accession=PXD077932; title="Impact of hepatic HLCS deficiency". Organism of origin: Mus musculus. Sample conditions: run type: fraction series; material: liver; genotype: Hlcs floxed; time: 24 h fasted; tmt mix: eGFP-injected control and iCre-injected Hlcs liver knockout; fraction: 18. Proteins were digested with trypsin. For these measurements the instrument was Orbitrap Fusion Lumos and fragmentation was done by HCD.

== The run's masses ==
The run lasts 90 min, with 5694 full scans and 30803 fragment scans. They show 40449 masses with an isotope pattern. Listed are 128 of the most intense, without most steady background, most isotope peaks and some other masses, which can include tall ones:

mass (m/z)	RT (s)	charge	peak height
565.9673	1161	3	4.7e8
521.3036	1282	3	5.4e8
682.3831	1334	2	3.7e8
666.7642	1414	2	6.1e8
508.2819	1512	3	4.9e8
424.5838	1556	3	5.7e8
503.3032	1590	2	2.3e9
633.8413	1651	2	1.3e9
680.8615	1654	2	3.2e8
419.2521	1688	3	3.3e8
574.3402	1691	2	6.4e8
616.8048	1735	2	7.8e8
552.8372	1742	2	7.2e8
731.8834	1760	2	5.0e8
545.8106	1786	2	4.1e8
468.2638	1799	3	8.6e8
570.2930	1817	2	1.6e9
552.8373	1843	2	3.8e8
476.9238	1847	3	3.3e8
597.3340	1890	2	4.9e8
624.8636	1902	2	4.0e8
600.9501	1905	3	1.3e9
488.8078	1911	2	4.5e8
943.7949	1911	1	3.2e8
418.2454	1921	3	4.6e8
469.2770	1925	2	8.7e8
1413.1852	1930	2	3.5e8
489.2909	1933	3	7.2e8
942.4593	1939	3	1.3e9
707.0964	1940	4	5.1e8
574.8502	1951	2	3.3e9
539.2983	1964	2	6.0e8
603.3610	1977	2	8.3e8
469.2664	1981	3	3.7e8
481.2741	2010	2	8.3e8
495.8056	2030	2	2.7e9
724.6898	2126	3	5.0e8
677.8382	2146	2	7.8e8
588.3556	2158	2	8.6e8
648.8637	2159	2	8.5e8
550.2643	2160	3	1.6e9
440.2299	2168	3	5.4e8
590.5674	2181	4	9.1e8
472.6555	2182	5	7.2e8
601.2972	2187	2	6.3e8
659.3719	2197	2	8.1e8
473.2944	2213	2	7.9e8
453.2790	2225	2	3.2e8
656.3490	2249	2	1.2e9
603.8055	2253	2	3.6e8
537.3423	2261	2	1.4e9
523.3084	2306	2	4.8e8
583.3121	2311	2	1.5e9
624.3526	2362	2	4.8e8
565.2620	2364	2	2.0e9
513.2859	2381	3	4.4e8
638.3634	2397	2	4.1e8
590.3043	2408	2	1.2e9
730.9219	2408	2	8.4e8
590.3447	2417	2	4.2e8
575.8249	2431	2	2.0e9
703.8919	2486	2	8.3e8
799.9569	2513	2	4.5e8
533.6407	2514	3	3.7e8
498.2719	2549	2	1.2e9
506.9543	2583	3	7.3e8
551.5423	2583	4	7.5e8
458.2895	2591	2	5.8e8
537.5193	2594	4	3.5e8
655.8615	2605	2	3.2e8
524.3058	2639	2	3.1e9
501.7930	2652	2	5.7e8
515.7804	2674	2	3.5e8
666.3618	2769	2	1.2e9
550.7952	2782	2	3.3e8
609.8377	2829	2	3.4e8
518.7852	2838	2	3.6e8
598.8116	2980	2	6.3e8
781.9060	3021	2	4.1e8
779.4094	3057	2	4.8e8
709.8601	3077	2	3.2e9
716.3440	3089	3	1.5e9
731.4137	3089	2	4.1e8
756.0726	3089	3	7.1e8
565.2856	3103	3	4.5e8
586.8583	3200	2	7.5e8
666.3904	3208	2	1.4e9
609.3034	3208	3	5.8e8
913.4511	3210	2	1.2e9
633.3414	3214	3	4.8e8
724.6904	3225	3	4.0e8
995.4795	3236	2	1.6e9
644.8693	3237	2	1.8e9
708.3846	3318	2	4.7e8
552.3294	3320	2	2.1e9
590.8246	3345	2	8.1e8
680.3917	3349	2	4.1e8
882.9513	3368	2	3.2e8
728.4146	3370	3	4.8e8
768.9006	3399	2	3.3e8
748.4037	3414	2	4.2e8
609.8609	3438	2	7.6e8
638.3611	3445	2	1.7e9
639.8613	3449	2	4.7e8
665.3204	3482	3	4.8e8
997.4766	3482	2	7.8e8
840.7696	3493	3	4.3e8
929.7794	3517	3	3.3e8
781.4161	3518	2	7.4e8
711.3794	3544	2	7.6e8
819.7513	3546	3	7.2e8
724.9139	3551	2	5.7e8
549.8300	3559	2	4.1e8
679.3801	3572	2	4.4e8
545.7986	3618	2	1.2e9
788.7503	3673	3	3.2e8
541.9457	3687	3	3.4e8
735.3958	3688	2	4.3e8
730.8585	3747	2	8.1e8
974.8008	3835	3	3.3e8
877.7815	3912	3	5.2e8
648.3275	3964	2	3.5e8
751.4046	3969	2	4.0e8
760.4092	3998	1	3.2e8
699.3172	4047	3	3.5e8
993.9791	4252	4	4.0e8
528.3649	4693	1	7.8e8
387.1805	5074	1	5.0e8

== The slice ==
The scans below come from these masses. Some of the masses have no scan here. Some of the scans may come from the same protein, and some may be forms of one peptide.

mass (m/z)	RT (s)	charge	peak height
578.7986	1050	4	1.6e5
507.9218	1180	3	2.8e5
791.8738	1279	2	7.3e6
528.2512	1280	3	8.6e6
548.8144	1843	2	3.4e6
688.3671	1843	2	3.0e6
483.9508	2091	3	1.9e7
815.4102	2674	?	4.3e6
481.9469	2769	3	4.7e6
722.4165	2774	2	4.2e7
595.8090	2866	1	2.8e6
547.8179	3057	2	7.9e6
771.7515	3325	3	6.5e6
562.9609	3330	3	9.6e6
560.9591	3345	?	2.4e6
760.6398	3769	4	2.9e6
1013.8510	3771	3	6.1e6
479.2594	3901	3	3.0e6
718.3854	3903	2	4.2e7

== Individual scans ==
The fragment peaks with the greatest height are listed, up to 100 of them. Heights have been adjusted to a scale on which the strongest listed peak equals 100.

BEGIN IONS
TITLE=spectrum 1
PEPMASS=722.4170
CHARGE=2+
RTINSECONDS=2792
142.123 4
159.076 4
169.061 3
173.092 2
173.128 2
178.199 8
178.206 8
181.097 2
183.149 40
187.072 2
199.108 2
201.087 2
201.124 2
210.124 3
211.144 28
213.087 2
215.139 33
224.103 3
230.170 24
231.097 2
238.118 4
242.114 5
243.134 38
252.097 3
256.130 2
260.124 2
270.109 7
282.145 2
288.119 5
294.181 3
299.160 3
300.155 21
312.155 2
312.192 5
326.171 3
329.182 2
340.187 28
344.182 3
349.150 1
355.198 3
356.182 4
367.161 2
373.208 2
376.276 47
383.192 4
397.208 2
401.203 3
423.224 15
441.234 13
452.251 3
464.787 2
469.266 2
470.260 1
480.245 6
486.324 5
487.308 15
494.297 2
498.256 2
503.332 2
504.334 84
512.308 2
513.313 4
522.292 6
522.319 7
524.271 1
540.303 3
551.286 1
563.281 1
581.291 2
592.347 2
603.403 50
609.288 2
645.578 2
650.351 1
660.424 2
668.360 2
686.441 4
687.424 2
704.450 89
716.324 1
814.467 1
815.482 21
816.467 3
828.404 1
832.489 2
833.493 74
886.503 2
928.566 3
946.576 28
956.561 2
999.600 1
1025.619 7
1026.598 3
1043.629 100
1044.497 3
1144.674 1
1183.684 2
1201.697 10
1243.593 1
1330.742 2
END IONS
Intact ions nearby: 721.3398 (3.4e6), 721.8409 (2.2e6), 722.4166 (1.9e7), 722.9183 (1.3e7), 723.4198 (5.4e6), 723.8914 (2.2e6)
Peaks accounted for: 376.276 -> y(1), 504.334 -> y(2), 603.403 -> y(3), 704.450 -> y(4), 833.493 -> y(5), 946.576 -> y(6), 1043.629 -> y(7), 522.319 -> y(7)^2, 1144.674 -> y(8), 1201.697 -> y(9), 1330.742 -> y(10), 243.134 -> b(2), 300.155 -> b(3), 401.203 -> b(4), 498.256 -> b(5), 486.324 -> y(2)-H2O, 487.308 -> y(2)-NH3, 686.441 -> y(4)-H2O, 687.424 -> y(4)-NH3, 815.482 -> y(5)-H2O, 816.467 -> y(5)-NH3, 928.566 -> y(6)-H2O, 464.787 -> y(6)-H2O^2, 1025.619 -> y(7)-H2O, 1026.598 -> y(7)-NH3, 513.313 -> y(7)-H2O^2, 1183.684 -> y(9)-H2O, 592.347 -> y(9)-H2O^2, 282.145 -> b(3)-H2O, 383.192 -> b(4)-H2O, 480.245 -> b(5)-H2O, 215.139 -> a(2), 373.208 -> a(4), 470.260 -> a(5), 159.076 -> internal-GT, 169.061 -> internal-EG-H2O, 173.128 -> internal-TV-CO, 181.097 -> internal-TP-H2O, 183.149 -> internal-PL-CO, 187.072 -> internal-EG, 199.108 -> internal-TP, 201.124 -> internal-TV, 211.144 -> internal-PL, 213.087 -> internal-ET-H2O, 231.097 -> internal-ET, 238.118 -> internal-GTP-H2O, 256.130 -> internal-GTP, 270.109 -> internal-EGT-H2O, 288.119 -> internal-EGT, 294.181 -> internal-TPL-H2O, 312.192 -> internal-TPL, 326.171 -> internal-LET-H2O, 329.182 -> internal-TVQ, 340.187 -> internal-PLE, 344.182 -> internal-LET, 441.234 -> internal-TPLE, 540.303 -> internal-PLETV, 668.360 -> internal-PLETVQ, 230.170 -> whole tag
Candidate: IEGTPLETVQK(tmt)
Est. probability: 99%

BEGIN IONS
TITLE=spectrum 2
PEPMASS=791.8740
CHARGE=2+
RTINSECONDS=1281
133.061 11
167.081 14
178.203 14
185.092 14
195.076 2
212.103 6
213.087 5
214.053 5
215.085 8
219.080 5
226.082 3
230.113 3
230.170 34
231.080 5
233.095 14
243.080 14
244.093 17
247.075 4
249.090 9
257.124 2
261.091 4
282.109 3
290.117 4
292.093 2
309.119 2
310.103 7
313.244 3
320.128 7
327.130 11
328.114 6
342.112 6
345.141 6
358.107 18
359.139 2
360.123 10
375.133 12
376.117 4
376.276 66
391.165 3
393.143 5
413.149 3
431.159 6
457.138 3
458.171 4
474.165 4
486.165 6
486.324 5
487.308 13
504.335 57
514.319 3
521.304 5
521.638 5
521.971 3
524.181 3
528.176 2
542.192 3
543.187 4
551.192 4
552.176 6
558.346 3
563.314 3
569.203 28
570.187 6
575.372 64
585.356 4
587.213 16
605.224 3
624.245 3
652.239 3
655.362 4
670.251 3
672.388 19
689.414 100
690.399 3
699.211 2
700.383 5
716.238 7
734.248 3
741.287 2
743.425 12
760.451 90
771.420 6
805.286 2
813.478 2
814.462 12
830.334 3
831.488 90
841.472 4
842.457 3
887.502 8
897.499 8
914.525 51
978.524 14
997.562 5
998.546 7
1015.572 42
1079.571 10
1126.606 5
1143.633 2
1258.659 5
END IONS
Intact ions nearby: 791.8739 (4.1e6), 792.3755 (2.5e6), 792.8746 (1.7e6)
Peaks accounted for: 376.276 -> y(1), 504.335 -> y(2), 575.372 -> y(3), 689.414 -> y(4), 760.451 -> y(5), 831.488 -> y(6), 978.524 -> y(7), 1079.571 -> y(8), 261.091 -> b(2), 376.117 -> b(3), 605.224 -> b(5), 486.324 -> y(2)-H2O, 487.308 -> y(2)-NH3, 558.346 -> y(3)-NH3, 672.388 -> y(4)-NH3, 743.425 -> y(5)-NH3, 814.462 -> y(6)-NH3, 914.525 -> y(7)-CH4SO, 1015.572 -> y(8)-CH4SO, 1143.633 -> y(9)-CH4SO, 1258.659 -> y(10)-CH4SO, 243.080 -> b(2)-H2O, 358.107 -> b(3)-H2O, 486.165 -> b(4)-H2O, 587.213 -> b(5)-H2O, 734.248 -> b(6)-H2O, 805.286 -> b(7)-H2O, 830.334 -> b(8)-CH4SO, 233.095 -> a(2), 212.103 -> internal-QT-H2O, 219.080 -> internal-M(ox)A, 230.113 -> internal-QT, 231.080 -> internal-TM(ox)-H2O, 244.093 -> internal-DQ, 247.075 -> internal-MD, 249.090 -> internal-TM(ox), 257.124 -> internal-AAN, 290.117 -> internal-M(ox)AA, 320.128 -> internal-TM(ox)A, 327.130 -> internal-DQT-H2O, 345.141 -> internal-DQT, 375.133 -> internal-MDQ, 391.165 -> internal-TM(ox)AA, 230.170 -> whole tag
Candidate: EMDQTM(ox)AANAQK(tmt)
Est. probability: 99%

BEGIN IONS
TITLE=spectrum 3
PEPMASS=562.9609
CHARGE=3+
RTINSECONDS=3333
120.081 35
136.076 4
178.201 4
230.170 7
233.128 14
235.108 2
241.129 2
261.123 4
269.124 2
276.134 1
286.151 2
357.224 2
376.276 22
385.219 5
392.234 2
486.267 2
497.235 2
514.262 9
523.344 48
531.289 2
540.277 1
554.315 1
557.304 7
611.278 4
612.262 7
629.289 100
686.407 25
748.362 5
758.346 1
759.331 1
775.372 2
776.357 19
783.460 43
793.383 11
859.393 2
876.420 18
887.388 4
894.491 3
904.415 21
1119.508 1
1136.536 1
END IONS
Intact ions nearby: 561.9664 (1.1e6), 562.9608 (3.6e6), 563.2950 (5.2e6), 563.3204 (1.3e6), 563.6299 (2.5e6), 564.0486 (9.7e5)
Peaks accounted for: 376.276 -> y(1), 523.344 -> y(2), 686.407 -> y(3), 783.460 -> y(4), 392.234 -> y(4)^2, 286.151 -> b(2), 385.219 -> b(3), 514.262 -> b(4), 629.289 -> b(5), 776.357 -> b(6), 904.415 -> b(7), 894.491 -> y(5)-NH3, 269.124 -> b(2)-NH3, 497.235 -> b(4)-NH3, 611.278 -> b(5)-H2O, 612.262 -> b(5)-NH3, 758.346 -> b(6)-H2O, 759.331 -> b(6)-NH3, 887.388 -> b(7)-NH3, 357.224 -> a(3), 486.267 -> a(4), 748.362 -> a(6), 876.420 -> a(7), 233.128 -> internal-PY-CO, 261.123 -> internal-PY, 276.134 -> internal-FQ, 120.081 -> Imm-F, 136.076 -> Imm-Y, 230.170 -> whole tag
Candidate: REVEDFQPYFK(tmt)
Est. probability: 99%

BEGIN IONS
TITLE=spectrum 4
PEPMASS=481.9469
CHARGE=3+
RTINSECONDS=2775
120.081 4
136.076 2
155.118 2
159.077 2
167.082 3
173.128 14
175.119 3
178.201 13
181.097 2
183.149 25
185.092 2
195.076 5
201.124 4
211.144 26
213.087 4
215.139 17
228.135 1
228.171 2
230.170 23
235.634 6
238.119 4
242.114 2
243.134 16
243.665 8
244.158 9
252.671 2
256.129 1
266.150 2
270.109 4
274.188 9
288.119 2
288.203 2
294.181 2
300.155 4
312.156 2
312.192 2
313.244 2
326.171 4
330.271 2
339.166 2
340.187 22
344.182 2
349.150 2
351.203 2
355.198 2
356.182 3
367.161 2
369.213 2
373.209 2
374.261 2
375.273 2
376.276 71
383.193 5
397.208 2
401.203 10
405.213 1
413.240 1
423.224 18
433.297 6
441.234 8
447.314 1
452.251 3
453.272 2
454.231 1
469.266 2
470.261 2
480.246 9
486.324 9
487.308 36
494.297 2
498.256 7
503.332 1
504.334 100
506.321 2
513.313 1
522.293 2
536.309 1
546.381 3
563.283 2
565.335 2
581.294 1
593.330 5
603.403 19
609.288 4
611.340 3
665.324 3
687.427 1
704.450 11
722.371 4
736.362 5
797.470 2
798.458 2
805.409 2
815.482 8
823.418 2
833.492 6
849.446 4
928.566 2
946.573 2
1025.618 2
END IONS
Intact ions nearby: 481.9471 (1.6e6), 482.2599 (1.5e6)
The same neutral mass as scan 1, in a different charge state and at about the same time. Shared peaks include scan 1's b(4), b(5), y(1), y(2), y(3), y(4), y(5) and y(6).
Peaks accounted for: 376.276 -> y(1), 504.334 -> y(2), 252.671 -> y(2)^2, 603.403 -> y(3), 704.450 -> y(4), 833.492 -> y(5), 946.573 -> y(6), 243.134 -> b(2), 300.155 -> b(3), 401.203 -> b(4), 498.256 -> b(5), 611.340 -> b(6), 486.324 -> y(2)-H2O, 487.308 -> y(2)-NH3, 244.158 -> y(2)-NH3^2, 687.427 -> y(4)-NH3, 815.482 -> y(5)-H2O, 928.566 -> y(6)-H2O, 1025.618 -> y(7)-H2O, 513.313 -> y(7)-H2O^2, 383.193 -> b(4)-H2O, 480.246 -> b(5)-H2O, 593.330 -> b(6)-H2O, 722.371 -> b(7)-H2O, 823.418 -> b(8)-H2O, 215.139 -> a(2), 373.209 -> a(4), 470.261 -> a(5), 159.077 -> internal-GT, 173.128 -> internal-TV-CO, 183.149 -> internal-PL-CO, 201.124 -> internal-TV, 211.144 -> internal-PL, 228.135 -> internal-VQ, 238.119 -> internal-GTP-H2O, 256.129 -> internal-GTP, 270.109 -> internal-EGT-H2O, 288.119 -> internal-EGT, 294.181 -> internal-TPL-H2O, 312.192 -> internal-TPL, 326.171 -> internal-LET-H2O, 340.187 -> internal-PLE, 344.182 -> internal-LET, 369.213 -> internal-GTPL, 441.234 -> internal-TPLE, 230.170 -> whole tag
Candidate: IEGTPLETVQK(tmt)
Est. probability: 99%

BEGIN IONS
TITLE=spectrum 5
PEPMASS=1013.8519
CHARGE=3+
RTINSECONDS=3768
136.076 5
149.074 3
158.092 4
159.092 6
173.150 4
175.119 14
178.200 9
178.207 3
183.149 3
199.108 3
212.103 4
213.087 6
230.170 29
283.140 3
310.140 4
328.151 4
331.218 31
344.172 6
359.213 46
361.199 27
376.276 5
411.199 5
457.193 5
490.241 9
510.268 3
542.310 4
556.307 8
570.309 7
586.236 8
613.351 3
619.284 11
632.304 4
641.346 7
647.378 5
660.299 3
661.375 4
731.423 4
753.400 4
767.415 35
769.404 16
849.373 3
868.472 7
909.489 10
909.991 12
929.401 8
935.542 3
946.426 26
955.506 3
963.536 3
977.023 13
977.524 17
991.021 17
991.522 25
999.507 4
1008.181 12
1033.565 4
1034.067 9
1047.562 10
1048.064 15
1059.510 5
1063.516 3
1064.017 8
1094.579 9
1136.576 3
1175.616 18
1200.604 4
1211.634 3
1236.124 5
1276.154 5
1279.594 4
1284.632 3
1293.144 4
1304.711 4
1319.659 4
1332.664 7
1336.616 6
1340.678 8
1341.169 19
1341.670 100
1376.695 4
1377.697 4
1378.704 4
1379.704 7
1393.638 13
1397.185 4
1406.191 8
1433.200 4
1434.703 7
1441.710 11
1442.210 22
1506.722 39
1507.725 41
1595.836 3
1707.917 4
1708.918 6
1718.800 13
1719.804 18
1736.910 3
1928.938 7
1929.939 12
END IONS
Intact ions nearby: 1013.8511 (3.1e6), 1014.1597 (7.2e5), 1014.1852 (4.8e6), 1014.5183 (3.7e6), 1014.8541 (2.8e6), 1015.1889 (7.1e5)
Peaks accounted for: 175.119 -> y(1), 361.199 -> y(2), 490.241 -> y(3), 619.284 -> y(4), 849.373 -> y(6), 946.426 -> y(7), 1059.510 -> y(8), 1279.594 -> y(10), 1336.616 -> y(11), 1393.638 -> y(12), 1506.722 -> y(13), 1718.800 -> y(15), 1928.938 -> y(17), 1341.169 -> y(24)^2, 359.213 -> b(1), 570.309 -> b(3), 641.346 -> b(4), 769.404 -> b(5), 868.472 -> b(6), 955.506 -> b(7), 556.307 -> b(8)^2, 661.375 -> b(10)^2, 767.415 -> b(12)^2, 909.489 -> b(16)^2, 991.021 -> b(17)^2, 1047.562 -> b(18)^2, 158.092 -> y(1)-NH3, 344.172 -> y(2)-NH3, 929.401 -> y(7)-NH3, 660.299 -> y(11)-NH3^2, 1332.664 -> y(24)-NH3^2, 1094.579 -> b(8)-NH3, 1304.711 -> b(10)-NH3, 331.218 -> a(1), 542.310 -> a(3), 613.351 -> a(4), 1008.181 -> p-NH3^3, 199.108 -> internal-PT, 212.103 -> internal-PN, 213.087 -> internal-PD, 283.140 -> internal-PNA, 310.140 -> internal-PTE-H2O, 328.151 -> internal-PTE, 411.199 -> internal-PNAQ, 457.193 -> internal-PTEE, 510.268 -> internal-PNAQV, 586.236 -> internal-PTEEE, 136.076 -> Imm-Y, 159.092 -> Imm-W, 230.170 -> whole tag, 909.991 -> b(16)^2 iso1, 991.522 -> b(17)^2 iso1, 1048.064 -> b(18)^2 iso1, 1507.725 -> y(13) iso1, 1719.804 -> y(15) iso1, 1929.939 -> y(17) iso1
Candidate: (tmt)-EPNAQVSRPIPDIGGGYIPTEEEWR
Est. probability: 99%

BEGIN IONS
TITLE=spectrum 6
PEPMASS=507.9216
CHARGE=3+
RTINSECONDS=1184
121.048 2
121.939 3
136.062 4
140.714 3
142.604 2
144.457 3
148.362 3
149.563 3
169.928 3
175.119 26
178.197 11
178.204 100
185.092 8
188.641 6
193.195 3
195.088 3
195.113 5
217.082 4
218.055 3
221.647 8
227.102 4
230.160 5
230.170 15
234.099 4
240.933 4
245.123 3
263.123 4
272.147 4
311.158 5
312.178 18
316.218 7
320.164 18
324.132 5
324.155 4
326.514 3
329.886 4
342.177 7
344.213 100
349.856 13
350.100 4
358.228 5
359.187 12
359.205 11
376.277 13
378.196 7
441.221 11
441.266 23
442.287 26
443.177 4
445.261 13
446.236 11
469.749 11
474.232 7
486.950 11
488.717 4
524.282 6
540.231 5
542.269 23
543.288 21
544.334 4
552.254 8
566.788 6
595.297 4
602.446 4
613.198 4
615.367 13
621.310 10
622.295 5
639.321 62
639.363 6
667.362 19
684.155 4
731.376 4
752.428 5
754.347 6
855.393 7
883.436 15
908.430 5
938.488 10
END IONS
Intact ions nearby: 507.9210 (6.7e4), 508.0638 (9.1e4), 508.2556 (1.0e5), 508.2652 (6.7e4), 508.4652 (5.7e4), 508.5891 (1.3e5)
Peaks accounted for: 175.119 -> y(1), 312.178 -> y(2), 441.221 -> y(3), 542.269 -> y(4), 639.321 -> y(5), 320.164 -> y(5)^2, 754.347 -> y(6), 855.393 -> y(7), 344.213 -> b(1), 441.266 -> b(2), 667.362 -> b(4), 883.436 -> b(6), 263.123 -> y(4)-NH3^2, 621.310 -> y(5)-H2O, 622.295 -> y(5)-NH3, 311.158 -> y(5)-H2O^2, 316.218 -> a(1), 639.363 -> a(4), 195.113 -> internal-PP, 217.082 -> internal-TD, 227.102 -> internal-PE, 324.155 -> internal-PPE, 443.177 -> internal-PETD, 540.231 -> internal-PPETD, 230.170 -> whole tag
Candidate: (tmt)-NPPETDPTEHR
Est. probability: 99%

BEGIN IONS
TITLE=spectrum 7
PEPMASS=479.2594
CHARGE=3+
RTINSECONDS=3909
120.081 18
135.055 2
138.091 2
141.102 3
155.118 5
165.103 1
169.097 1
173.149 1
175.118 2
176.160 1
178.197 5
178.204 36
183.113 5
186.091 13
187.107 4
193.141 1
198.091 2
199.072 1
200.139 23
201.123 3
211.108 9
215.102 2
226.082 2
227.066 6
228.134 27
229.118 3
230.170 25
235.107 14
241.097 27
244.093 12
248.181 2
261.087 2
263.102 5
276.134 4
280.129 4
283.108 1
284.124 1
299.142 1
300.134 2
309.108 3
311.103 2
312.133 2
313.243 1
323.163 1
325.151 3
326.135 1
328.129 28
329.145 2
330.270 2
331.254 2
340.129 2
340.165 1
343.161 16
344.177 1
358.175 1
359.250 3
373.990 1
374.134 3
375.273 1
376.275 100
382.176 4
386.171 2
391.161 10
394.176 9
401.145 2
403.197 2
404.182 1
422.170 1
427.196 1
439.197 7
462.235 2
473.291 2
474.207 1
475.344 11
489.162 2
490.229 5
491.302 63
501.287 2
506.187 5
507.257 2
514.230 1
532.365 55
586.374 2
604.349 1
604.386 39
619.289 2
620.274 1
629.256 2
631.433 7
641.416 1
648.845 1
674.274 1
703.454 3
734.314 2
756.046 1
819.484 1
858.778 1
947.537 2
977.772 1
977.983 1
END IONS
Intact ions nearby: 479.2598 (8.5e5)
Peaks accounted for: 376.275 -> y(1), 491.302 -> y(2), 604.386 -> y(3), 703.454 -> y(4), 228.134 -> b(2), 343.161 -> b(3), 490.229 -> b(4), 359.250 -> y(1)-NH3, 473.291 -> y(2)-H2O, 586.374 -> y(3)-H2O, 211.108 -> b(2)-NH3, 325.151 -> b(3)-H2O, 326.135 -> b(3)-NH3, 200.139 -> a(2), 462.235 -> a(4), 187.107 -> internal-DV-CO, 201.123 -> internal-LD-CO, 215.102 -> internal-DV, 229.118 -> internal-LD, 235.107 -> internal-DF-CO, 244.093 -> internal-QD, 263.102 -> internal-DF, 276.134 -> internal-FQ, 391.161 -> internal-DFQ, 506.187 -> internal-DFQD, 120.081 -> Imm-F, 230.170 -> whole tag
Candidate: NLDFQDVLDK(tmt)
Est. probability: 99%

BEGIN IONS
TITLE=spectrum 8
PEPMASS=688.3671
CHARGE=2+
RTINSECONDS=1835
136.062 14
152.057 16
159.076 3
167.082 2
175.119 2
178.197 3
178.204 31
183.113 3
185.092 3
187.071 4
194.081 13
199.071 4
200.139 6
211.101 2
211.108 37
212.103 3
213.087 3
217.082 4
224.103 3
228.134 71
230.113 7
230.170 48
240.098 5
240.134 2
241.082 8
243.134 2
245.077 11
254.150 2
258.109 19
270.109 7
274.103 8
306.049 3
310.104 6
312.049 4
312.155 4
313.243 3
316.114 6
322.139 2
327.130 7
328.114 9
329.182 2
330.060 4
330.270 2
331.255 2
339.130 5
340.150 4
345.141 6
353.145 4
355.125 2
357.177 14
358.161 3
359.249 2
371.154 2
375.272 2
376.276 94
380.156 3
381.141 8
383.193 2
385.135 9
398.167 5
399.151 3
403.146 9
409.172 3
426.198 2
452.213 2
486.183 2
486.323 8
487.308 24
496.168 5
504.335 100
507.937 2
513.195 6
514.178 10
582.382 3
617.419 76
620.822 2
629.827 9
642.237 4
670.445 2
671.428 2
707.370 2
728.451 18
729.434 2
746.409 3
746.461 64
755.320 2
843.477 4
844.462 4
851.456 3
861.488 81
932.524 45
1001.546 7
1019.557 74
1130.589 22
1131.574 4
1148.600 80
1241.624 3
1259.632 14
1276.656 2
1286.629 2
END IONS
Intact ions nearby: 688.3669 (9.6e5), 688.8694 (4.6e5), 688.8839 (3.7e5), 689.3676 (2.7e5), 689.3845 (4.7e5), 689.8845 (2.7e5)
Peaks accounted for: 376.276 -> y(1), 504.335 -> y(2), 617.419 -> y(3), 746.461 -> y(4), 861.488 -> y(5), 932.524 -> y(6), 1019.557 -> y(7), 1148.600 -> y(8), 1276.656 -> y(9), 228.134 -> b(2), 357.177 -> b(3), 359.249 -> y(1)-NH3, 486.323 -> y(2)-H2O, 487.308 -> y(2)-NH3, 728.451 -> y(4)-H2O, 729.434 -> y(4)-NH3, 843.477 -> y(5)-H2O, 844.462 -> y(5)-NH3, 1001.546 -> y(7)-H2O, 1130.589 -> y(8)-H2O, 1131.574 -> y(8)-NH3, 1259.632 -> y(9)-NH3, 629.827 -> y(9)-H2O^2, 211.108 -> b(2)-NH3, 340.150 -> b(3)-NH3, 426.198 -> b(4)-H2O, 200.139 -> a(2), 329.182 -> a(3), 159.076 -> internal-SA, 187.071 -> internal-AD, 199.071 -> internal-ES-H2O, 217.082 -> internal-ES, 230.113 -> internal-QE-CO, 240.098 -> internal-QE-H2O, 243.134 -> internal-EL, 245.077 -> internal-DE, 258.109 -> internal-QE, 274.103 -> internal-SAD, 316.114 -> internal-ADE, 327.130 -> internal-QES-H2O, 345.141 -> internal-QES, 358.161 -> internal-DEL, 403.146 -> internal-ESAD, 230.170 -> whole tag
Candidate: VQESADELQK(tmt)
Est. probability: 99%

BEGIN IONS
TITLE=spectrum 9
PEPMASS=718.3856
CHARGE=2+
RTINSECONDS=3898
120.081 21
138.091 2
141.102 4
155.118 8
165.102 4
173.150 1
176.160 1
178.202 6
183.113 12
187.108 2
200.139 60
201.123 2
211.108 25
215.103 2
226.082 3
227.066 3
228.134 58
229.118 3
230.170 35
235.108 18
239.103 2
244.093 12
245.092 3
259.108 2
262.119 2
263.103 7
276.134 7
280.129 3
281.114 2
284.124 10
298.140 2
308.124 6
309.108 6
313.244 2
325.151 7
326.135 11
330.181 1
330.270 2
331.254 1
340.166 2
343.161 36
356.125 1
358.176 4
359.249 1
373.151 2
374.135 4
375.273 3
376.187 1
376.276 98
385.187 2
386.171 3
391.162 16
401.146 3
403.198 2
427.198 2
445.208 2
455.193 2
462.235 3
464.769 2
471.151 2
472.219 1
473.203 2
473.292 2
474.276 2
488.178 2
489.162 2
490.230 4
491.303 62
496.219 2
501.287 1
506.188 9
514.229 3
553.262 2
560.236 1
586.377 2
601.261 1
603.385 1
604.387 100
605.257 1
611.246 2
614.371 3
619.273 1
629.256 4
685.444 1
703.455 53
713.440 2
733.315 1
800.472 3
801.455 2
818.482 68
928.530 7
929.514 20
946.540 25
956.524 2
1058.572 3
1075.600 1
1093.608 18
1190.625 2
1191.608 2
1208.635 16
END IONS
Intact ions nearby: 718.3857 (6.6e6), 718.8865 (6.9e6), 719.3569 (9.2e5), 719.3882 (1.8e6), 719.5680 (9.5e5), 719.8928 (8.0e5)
Same neutral mass as scan 7, at another charge and at about the same time. The peaks in common include that scan's b(2), b(3), b(4), y(1), y(2), y(3) and y(4).
Peaks accounted for: 376.276 -> y(1), 491.303 -> y(2), 604.387 -> y(3), 703.455 -> y(4), 818.482 -> y(5), 946.540 -> y(6), 1093.608 -> y(7), 1208.635 -> y(8), 228.134 -> b(2), 343.161 -> b(3), 490.230 -> b(4), 733.315 -> b(6), 359.249 -> y(1)-NH3, 473.292 -> y(2)-H2O, 474.276 -> y(2)-NH3, 586.377 -> y(3)-H2O, 685.444 -> y(4)-H2O, 800.472 -> y(5)-H2O, 801.455 -> y(5)-NH3, 928.530 -> y(6)-H2O, 929.514 -> y(6)-NH3, 464.769 -> y(6)-H2O^2, 1075.600 -> y(7)-H2O, 1190.625 -> y(8)-H2O, 1191.608 -> y(8)-NH3, 211.108 -> b(2)-NH3, 325.151 -> b(3)-H2O, 326.135 -> b(3)-NH3, 472.219 -> b(4)-H2O, 473.203 -> b(4)-NH3, 601.261 -> b(5)-NH3, 200.139 -> a(2), 462.235 -> a(4), 187.108 -> internal-DV-CO, 201.123 -> internal-LD-CO, 215.103 -> internal-DV, 229.118 -> internal-LD, 235.108 -> internal-DF-CO, 244.093 -> internal-QD, 263.103 -> internal-DF, 276.134 -> internal-FQ, 376.187 -> internal-LDF, 391.162 -> internal-DFQ, 506.188 -> internal-DFQD, 120.081 -> Imm-F, 230.170 -> whole tag
Candidate: NLDFQDVLDK(tmt)
Est. probability: 99%

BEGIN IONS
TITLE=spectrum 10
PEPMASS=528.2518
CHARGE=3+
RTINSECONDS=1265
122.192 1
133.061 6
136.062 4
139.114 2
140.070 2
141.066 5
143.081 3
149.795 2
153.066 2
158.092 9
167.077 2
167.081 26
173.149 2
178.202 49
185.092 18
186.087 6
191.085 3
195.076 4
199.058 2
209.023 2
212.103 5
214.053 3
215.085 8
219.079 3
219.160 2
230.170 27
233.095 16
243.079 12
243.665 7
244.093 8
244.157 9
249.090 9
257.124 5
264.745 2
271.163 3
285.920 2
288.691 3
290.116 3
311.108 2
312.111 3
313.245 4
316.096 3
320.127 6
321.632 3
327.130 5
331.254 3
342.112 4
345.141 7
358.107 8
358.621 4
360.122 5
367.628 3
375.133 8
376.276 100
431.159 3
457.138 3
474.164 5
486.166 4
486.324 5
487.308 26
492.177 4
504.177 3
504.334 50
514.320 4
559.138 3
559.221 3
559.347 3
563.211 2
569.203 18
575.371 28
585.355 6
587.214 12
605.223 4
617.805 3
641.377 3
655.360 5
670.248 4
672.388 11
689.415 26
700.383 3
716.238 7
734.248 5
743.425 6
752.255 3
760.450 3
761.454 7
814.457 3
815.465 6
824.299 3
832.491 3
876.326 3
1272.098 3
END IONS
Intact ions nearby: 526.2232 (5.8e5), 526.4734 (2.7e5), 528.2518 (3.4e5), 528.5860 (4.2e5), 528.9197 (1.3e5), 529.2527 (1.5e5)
The same neutral mass as scan 2, in a different charge state and at about the same time. The peaks in common include that scan's b(5), y(1), y(2), y(3), y(4) and y(5).
Peaks accounted for: 376.276 -> y(1), 504.334 -> y(2), 575.371 -> y(3), 689.415 -> y(4), 760.450 -> y(5), 504.177 -> b(4), 605.223 -> b(5), 752.255 -> b(6), 486.324 -> y(2)-H2O, 487.308 -> y(2)-NH3, 244.157 -> y(2)-NH3^2, 672.388 -> y(4)-NH3, 743.425 -> y(5)-NH3, 814.457 -> y(6)-NH3, 243.079 -> b(2)-H2O, 358.107 -> b(3)-H2O, 486.166 -> b(4)-H2O, 587.214 -> b(5)-H2O, 734.248 -> b(6)-H2O, 876.326 -> b(8)-H2O, 233.095 -> a(2), 143.081 -> internal-AA, 158.092 -> internal-AN-CO, 186.087 -> internal-AN, 191.085 -> internal-M(ox)A-CO, 219.079 -> internal-M(ox)A, 244.093 -> internal-DQ, 249.090 -> internal-TM(ox), 257.124 -> internal-AAN, 290.116 -> internal-M(ox)AA, 320.127 -> internal-TM(ox)A, 327.130 -> internal-DQT-H2O, 345.141 -> internal-DQT, 375.133 -> internal-MDQ, 492.177 -> internal-DQTM(ox), 230.170 -> whole tag
Candidate: EMDQTM(ox)AANAQK(tmt)
Est. probability: 99%

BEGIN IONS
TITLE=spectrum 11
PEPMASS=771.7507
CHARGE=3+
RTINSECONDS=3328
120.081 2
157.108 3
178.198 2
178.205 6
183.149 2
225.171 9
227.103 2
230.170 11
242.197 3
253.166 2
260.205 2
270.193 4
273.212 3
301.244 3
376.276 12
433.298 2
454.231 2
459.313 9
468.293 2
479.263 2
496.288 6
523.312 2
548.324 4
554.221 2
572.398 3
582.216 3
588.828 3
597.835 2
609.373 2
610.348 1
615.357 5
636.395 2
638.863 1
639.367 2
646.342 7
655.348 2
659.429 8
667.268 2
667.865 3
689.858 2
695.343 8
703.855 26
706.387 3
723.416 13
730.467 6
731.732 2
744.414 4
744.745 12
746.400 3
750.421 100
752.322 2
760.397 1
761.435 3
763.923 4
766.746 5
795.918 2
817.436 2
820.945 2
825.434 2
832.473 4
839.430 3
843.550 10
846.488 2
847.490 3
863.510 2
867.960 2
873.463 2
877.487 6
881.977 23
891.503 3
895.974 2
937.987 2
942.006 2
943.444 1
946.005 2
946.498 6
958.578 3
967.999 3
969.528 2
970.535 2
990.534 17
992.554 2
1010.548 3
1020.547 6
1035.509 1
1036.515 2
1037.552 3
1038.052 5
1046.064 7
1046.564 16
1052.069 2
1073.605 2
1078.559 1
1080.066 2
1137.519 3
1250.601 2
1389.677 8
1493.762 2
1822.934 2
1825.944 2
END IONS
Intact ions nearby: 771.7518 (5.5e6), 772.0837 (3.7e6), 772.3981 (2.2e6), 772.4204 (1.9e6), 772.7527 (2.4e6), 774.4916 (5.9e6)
Peaks accounted for: 376.276 -> y(1), 523.312 -> y(2), 636.395 -> y(3), 270.193 -> b(2), 496.288 -> b(4), 609.373 -> b(5), 723.416 -> b(6), 891.503 -> b(8), 1020.547 -> b(9), 588.828 -> b(10)^2, 646.342 -> b(11)^2, 703.855 -> b(12)^2, 760.397 -> b(13)^2, 795.918 -> b(14)^2, 839.430 -> b(15)^2, 895.974 -> b(16)^2, 459.313 -> y(2)-CH4SO, 572.398 -> y(3)-CH4SO, 659.429 -> y(4)-CH4SO, 730.467 -> y(5)-CH4SO, 843.550 -> y(6)-CH4SO, 958.578 -> y(7)-CH4SO, 1073.605 -> y(8)-CH4SO, 253.166 -> b(2)-NH3, 479.263 -> b(4)-NH3, 706.387 -> b(6)-NH3, 1389.677 -> b(12)-NH3, 695.343 -> b(12)-NH3^2, 242.197 -> a(2), 468.293 -> a(4), 863.510 -> a(8), 992.554 -> a(9), 750.421 -> p-CH4SO^3, 454.231 -> internal-PELN, 230.170 -> whole tag
Candidate: RLPELNPAERDDLASIM(ox)K(tmt)
Est. probability: 99%

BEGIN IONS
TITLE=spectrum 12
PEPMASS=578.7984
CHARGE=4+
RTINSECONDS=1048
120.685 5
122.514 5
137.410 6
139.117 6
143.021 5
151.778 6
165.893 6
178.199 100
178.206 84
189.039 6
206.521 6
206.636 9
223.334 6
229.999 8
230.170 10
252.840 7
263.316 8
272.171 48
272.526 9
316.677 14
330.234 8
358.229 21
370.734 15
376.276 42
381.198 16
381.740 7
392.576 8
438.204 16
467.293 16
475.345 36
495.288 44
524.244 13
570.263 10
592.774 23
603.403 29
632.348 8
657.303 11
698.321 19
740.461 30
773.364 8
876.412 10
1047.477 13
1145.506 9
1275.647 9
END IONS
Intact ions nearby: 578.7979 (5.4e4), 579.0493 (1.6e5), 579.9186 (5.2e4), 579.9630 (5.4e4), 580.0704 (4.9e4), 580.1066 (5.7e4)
Peaks accounted for: 376.276 -> y(1), 475.345 -> y(2), 603.403 -> y(3), 740.461 -> y(4), 370.734 -> y(4)^2, 358.229 -> b(1), 495.288 -> b(2), 632.348 -> b(3), 316.677 -> b(3)^2, 381.198 -> b(4)^2, 876.412 -> b(5), 1047.477 -> b(7), 524.244 -> b(7)^2, 592.774 -> b(8)^2, 438.204 -> b(9)^3, 330.234 -> a(1), 467.293 -> a(2), 230.170 -> whole tag
Candidate: (tmt)-QHHEDGNHQM(ox)LHQVK(tmt)
Est. probability: 99%

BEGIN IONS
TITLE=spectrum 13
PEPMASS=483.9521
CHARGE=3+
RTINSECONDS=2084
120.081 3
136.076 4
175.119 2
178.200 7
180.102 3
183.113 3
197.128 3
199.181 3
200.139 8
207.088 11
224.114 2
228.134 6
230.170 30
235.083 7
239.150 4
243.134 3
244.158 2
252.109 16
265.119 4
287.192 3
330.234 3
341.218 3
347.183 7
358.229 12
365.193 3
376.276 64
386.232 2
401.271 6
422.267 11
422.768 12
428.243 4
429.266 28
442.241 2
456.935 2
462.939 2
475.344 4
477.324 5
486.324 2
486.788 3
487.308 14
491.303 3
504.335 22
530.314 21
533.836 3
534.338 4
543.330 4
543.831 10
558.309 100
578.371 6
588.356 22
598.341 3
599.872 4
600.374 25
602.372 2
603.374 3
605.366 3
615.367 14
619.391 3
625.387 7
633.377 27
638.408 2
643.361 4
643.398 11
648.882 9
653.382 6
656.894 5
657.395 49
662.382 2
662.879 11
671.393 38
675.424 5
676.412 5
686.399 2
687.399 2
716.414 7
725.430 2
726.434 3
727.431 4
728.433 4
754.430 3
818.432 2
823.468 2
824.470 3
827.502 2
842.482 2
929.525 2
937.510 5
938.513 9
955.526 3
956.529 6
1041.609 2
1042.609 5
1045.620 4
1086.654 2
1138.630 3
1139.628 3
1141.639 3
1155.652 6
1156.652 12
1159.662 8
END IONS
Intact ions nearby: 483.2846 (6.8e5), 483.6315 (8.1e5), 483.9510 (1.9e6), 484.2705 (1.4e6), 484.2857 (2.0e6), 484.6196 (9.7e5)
Peaks accounted for: 376.276 -> y(1), 491.303 -> y(2), 588.356 -> y(3), 422.267 -> y(5)^2, 486.788 -> y(6)^2, 543.330 -> y(7)^2, 599.872 -> y(8)^2, 656.894 -> y(9)^2, 252.109 -> b(2), 365.193 -> b(3), 727.431 -> y(4)-NH3, 235.083 -> b(2)-NH3, 347.183 -> b(3)-H2O, 224.114 -> a(2), 230.170 -> whole tag
Candidate: HNLIEVRPDK(tmt)
Est. probability: 99%

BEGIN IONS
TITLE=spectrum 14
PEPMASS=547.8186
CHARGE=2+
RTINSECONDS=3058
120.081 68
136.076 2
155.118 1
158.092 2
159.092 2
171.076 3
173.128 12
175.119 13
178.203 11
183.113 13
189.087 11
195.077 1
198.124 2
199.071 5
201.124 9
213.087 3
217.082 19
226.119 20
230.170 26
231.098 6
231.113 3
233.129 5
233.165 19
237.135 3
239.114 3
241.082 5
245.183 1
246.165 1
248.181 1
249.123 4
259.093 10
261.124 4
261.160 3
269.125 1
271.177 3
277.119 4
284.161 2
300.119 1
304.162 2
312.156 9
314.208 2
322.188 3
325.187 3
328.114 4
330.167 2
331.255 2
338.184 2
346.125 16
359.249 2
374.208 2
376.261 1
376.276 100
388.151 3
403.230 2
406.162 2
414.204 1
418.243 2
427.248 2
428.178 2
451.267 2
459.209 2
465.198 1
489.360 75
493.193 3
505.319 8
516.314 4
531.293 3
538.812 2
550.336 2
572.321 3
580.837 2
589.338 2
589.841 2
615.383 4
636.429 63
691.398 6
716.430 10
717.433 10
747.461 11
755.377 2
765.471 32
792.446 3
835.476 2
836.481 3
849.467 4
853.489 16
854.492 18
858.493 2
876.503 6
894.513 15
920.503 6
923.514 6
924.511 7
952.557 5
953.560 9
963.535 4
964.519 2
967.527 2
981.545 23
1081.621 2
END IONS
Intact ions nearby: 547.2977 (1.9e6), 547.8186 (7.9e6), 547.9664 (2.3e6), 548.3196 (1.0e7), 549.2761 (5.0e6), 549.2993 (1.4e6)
Peaks accounted for: 376.276 -> y(1), 489.360 -> y(2), 636.429 -> y(3), 765.471 -> y(4), 894.513 -> y(5), 981.545 -> y(6), 201.124 -> b(2), 330.167 -> b(3), 459.209 -> b(4), 359.249 -> y(1)-NH3, 747.461 -> y(4)-H2O, 876.503 -> y(5)-H2O, 963.535 -> y(6)-H2O, 964.519 -> y(6)-NH3, 183.113 -> b(2)-H2O, 312.156 -> b(3)-H2O, 173.128 -> a(2), 538.812 -> p-H2O^2, 189.087 -> internal-SE-CO, 199.071 -> internal-SE-H2O, 217.082 -> internal-SE, 231.098 -> internal-EE-CO, 233.165 -> internal-FL-CO, 241.082 -> internal-EE-H2O, 249.123 -> internal-EF-CO, 259.093 -> internal-EE, 261.160 -> internal-FL, 277.119 -> internal-EF, 328.114 -> internal-SEE-H2O, 346.125 -> internal-SEE, 388.151 -> internal-EEF-H2O, 406.162 -> internal-EEF, 493.193 -> internal-SEEF, 120.081 -> Imm-F, 230.170 -> whole tag
Candidate: ISEEFLK(tmt)
Est. probability: 99%

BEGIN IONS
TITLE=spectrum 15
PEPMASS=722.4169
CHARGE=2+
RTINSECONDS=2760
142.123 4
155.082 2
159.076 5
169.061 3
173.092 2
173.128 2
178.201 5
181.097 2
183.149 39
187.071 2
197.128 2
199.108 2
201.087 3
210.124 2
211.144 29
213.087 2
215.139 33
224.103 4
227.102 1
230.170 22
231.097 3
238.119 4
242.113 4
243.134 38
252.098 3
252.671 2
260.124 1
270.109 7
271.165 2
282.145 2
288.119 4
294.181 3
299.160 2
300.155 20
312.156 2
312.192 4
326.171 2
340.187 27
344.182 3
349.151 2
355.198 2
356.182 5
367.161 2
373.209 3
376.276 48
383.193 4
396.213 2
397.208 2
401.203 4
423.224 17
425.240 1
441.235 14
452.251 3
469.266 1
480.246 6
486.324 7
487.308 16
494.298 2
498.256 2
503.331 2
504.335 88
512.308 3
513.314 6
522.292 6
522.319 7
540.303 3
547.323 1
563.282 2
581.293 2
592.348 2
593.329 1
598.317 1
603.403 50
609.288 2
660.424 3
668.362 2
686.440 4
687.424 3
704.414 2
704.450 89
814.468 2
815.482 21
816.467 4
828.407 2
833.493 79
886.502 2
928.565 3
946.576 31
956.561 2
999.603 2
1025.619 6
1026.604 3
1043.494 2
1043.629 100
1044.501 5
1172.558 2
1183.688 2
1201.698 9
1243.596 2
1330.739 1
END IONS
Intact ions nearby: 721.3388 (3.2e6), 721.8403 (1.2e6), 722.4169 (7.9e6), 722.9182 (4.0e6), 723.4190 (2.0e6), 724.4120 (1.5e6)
The same precursor as scan 1. Recurring here: that scan's y(3), y(4), y(5), y(6), y(7), y(7)^2, y(9) and y(10).
Peaks accounted for: 376.276 -> y(1), 504.335 -> y(2), 603.403 -> y(3), 704.450 -> y(4), 833.493 -> y(5), 946.576 -> y(6), 1043.629 -> y(7), 522.319 -> y(7)^2, 1201.698 -> y(9), 1330.739 -> y(10), 243.134 -> b(2), 300.155 -> b(3), 401.203 -> b(4), 498.256 -> b(5), 486.324 -> y(2)-H2O, 487.308 -> y(2)-NH3, 686.440 -> y(4)-H2O, 687.424 -> y(4)-NH3, 815.482 -> y(5)-H2O, 816.467 -> y(5)-NH3, 928.565 -> y(6)-H2O, 1025.619 -> y(7)-H2O, 1026.604 -> y(7)-NH3, 513.314 -> y(7)-H2O^2, 1183.688 -> y(9)-H2O, 592.348 -> y(9)-H2O^2, 282.145 -> b(3)-H2O, 383.193 -> b(4)-H2O, 480.246 -> b(5)-H2O, 593.329 -> b(6)-H2O, 215.139 -> a(2), 373.209 -> a(4), 159.076 -> internal-GT, 169.061 -> internal-EG-H2O, 181.097 -> internal-TP-H2O, 183.149 -> internal-PL-CO, 187.071 -> internal-EG, 199.108 -> internal-TP, 211.144 -> internal-PL, 213.087 -> internal-ET-H2O, 231.097 -> internal-ET, 270.109 -> internal-EGT-H2O, 288.119 -> internal-EGT, 294.181 -> internal-TPL-H2O, 312.192 -> internal-TPL, 326.171 -> internal-LET-H2O, 340.187 -> internal-PLE, 344.182 -> internal-LET, 441.235 -> internal-TPLE, 540.303 -> internal-PLETV, 668.362 -> internal-PLETVQ, 230.170 -> whole tag
Candidate: IEGTPLETVQK(tmt)
Est. probability: 99%

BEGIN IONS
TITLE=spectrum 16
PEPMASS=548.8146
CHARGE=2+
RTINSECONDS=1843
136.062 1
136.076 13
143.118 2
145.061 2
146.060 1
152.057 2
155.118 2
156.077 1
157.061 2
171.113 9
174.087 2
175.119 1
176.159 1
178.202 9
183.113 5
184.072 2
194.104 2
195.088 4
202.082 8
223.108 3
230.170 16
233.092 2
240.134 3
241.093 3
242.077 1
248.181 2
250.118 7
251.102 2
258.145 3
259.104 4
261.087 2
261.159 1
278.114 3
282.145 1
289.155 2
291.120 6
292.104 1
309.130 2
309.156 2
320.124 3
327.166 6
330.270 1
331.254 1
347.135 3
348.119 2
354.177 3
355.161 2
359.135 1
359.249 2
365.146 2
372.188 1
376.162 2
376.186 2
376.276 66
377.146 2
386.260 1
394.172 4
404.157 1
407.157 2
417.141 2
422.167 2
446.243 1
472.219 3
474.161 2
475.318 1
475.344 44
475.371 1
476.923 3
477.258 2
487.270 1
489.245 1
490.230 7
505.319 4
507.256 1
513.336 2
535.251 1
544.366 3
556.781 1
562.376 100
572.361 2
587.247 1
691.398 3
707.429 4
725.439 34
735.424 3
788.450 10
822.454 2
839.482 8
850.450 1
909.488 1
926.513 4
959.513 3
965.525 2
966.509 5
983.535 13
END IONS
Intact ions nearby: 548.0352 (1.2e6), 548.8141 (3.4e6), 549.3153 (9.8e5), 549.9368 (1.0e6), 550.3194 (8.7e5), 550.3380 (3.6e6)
Peaks accounted for: 376.276 -> y(1), 475.344 -> y(2), 562.376 -> y(3), 725.439 -> y(4), 839.482 -> y(5), 926.513 -> y(6), 983.535 -> y(7), 171.113 -> b(2), 258.145 -> b(3), 372.188 -> b(4), 535.251 -> b(5), 359.249 -> y(1)-NH3, 544.366 -> y(3)-H2O, 707.429 -> y(4)-H2O, 822.454 -> y(5)-NH3, 909.488 -> y(6)-NH3, 965.525 -> y(7)-H2O, 966.509 -> y(7)-NH3, 240.134 -> b(3)-H2O, 354.177 -> b(4)-H2O, 355.161 -> b(4)-NH3, 143.118 -> a(2), 507.256 -> a(5), 145.061 -> internal-GS, 174.087 -> internal-SN-CO, 184.072 -> internal-SN-H2O, 202.082 -> internal-SN, 223.108 -> internal-YS-CO, 233.092 -> internal-YS-H2O, 241.093 -> internal-GSN-H2O, 250.118 -> internal-NY-CO, 251.102 -> internal-YS, 259.104 -> internal-GSN, 278.114 -> internal-NY, 347.135 -> internal-SNY-H2O, 365.146 -> internal-SNY, 422.167 -> internal-GSNY, 136.076 -> Imm-Y, 230.170 -> whole tag
Candidate: IGSNYSVK(tmt)
Est. probability: 99%

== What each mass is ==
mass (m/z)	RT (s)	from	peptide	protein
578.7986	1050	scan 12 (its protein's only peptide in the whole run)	(tmt)-QHHEDGNHQM(ox)LHQVK(tmt)	Manba (rests on one peptide)
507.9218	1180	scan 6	(tmt)-NPPETDPTEHR	Ces1b
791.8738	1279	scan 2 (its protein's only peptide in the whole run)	EMDQTM(ox)AANAQK(tmt)	Cmpk1 (rests on one peptide)
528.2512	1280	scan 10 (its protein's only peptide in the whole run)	EMDQTM(ox)AANAQK(tmt)	Cmpk1 (rests on one peptide)
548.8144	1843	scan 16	IGSNYSVK(tmt)	Sqor
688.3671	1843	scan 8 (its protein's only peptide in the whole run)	VQESADELQK(tmt)	Arf5 (rests on one peptide)
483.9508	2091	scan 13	HNLIEVRPDK(tmt)	Sqor
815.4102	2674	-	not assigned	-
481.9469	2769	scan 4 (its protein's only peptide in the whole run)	IEGTPLETVQK(tmt)	Ndufb3 (rests on one peptide)
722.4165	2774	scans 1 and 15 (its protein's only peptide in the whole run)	IEGTPLETVQK(tmt)	Ndufb3 (rests on one peptide)
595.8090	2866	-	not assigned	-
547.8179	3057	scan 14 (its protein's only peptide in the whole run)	ISEEFLK(tmt)	Slc7a2 (rests on one peptide)
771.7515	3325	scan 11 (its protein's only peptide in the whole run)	RLPELNPAERDDLASIM(ox)K(tmt)	Galt (rests on one peptide)
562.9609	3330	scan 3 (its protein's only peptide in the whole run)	REVEDFQPYFK(tmt)	Prxl2a (rests on one peptide)
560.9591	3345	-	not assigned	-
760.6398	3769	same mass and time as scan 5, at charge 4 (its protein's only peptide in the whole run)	(tmt)-EPNAQVSRPIPDIGGGYIPTEEEWR	Ociad1 (rests on one peptide)
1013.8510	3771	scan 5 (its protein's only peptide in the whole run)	(tmt)-EPNAQVSRPIPDIGGGYIPTEEEWR	Ociad1 (rests on one peptide)
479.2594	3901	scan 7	NLDFQDVLDK(tmt)	Rtcb
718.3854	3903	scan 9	NLDFQDVLDK(tmt)	Rtcb

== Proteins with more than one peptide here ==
- Scans 13 and 16: 2 peptides of Sulfide:quinone oxidoreductase, mitochondrial (Sqor, Q9R112). These scans cover residues 166-173 and 261-270 of its 450 residues.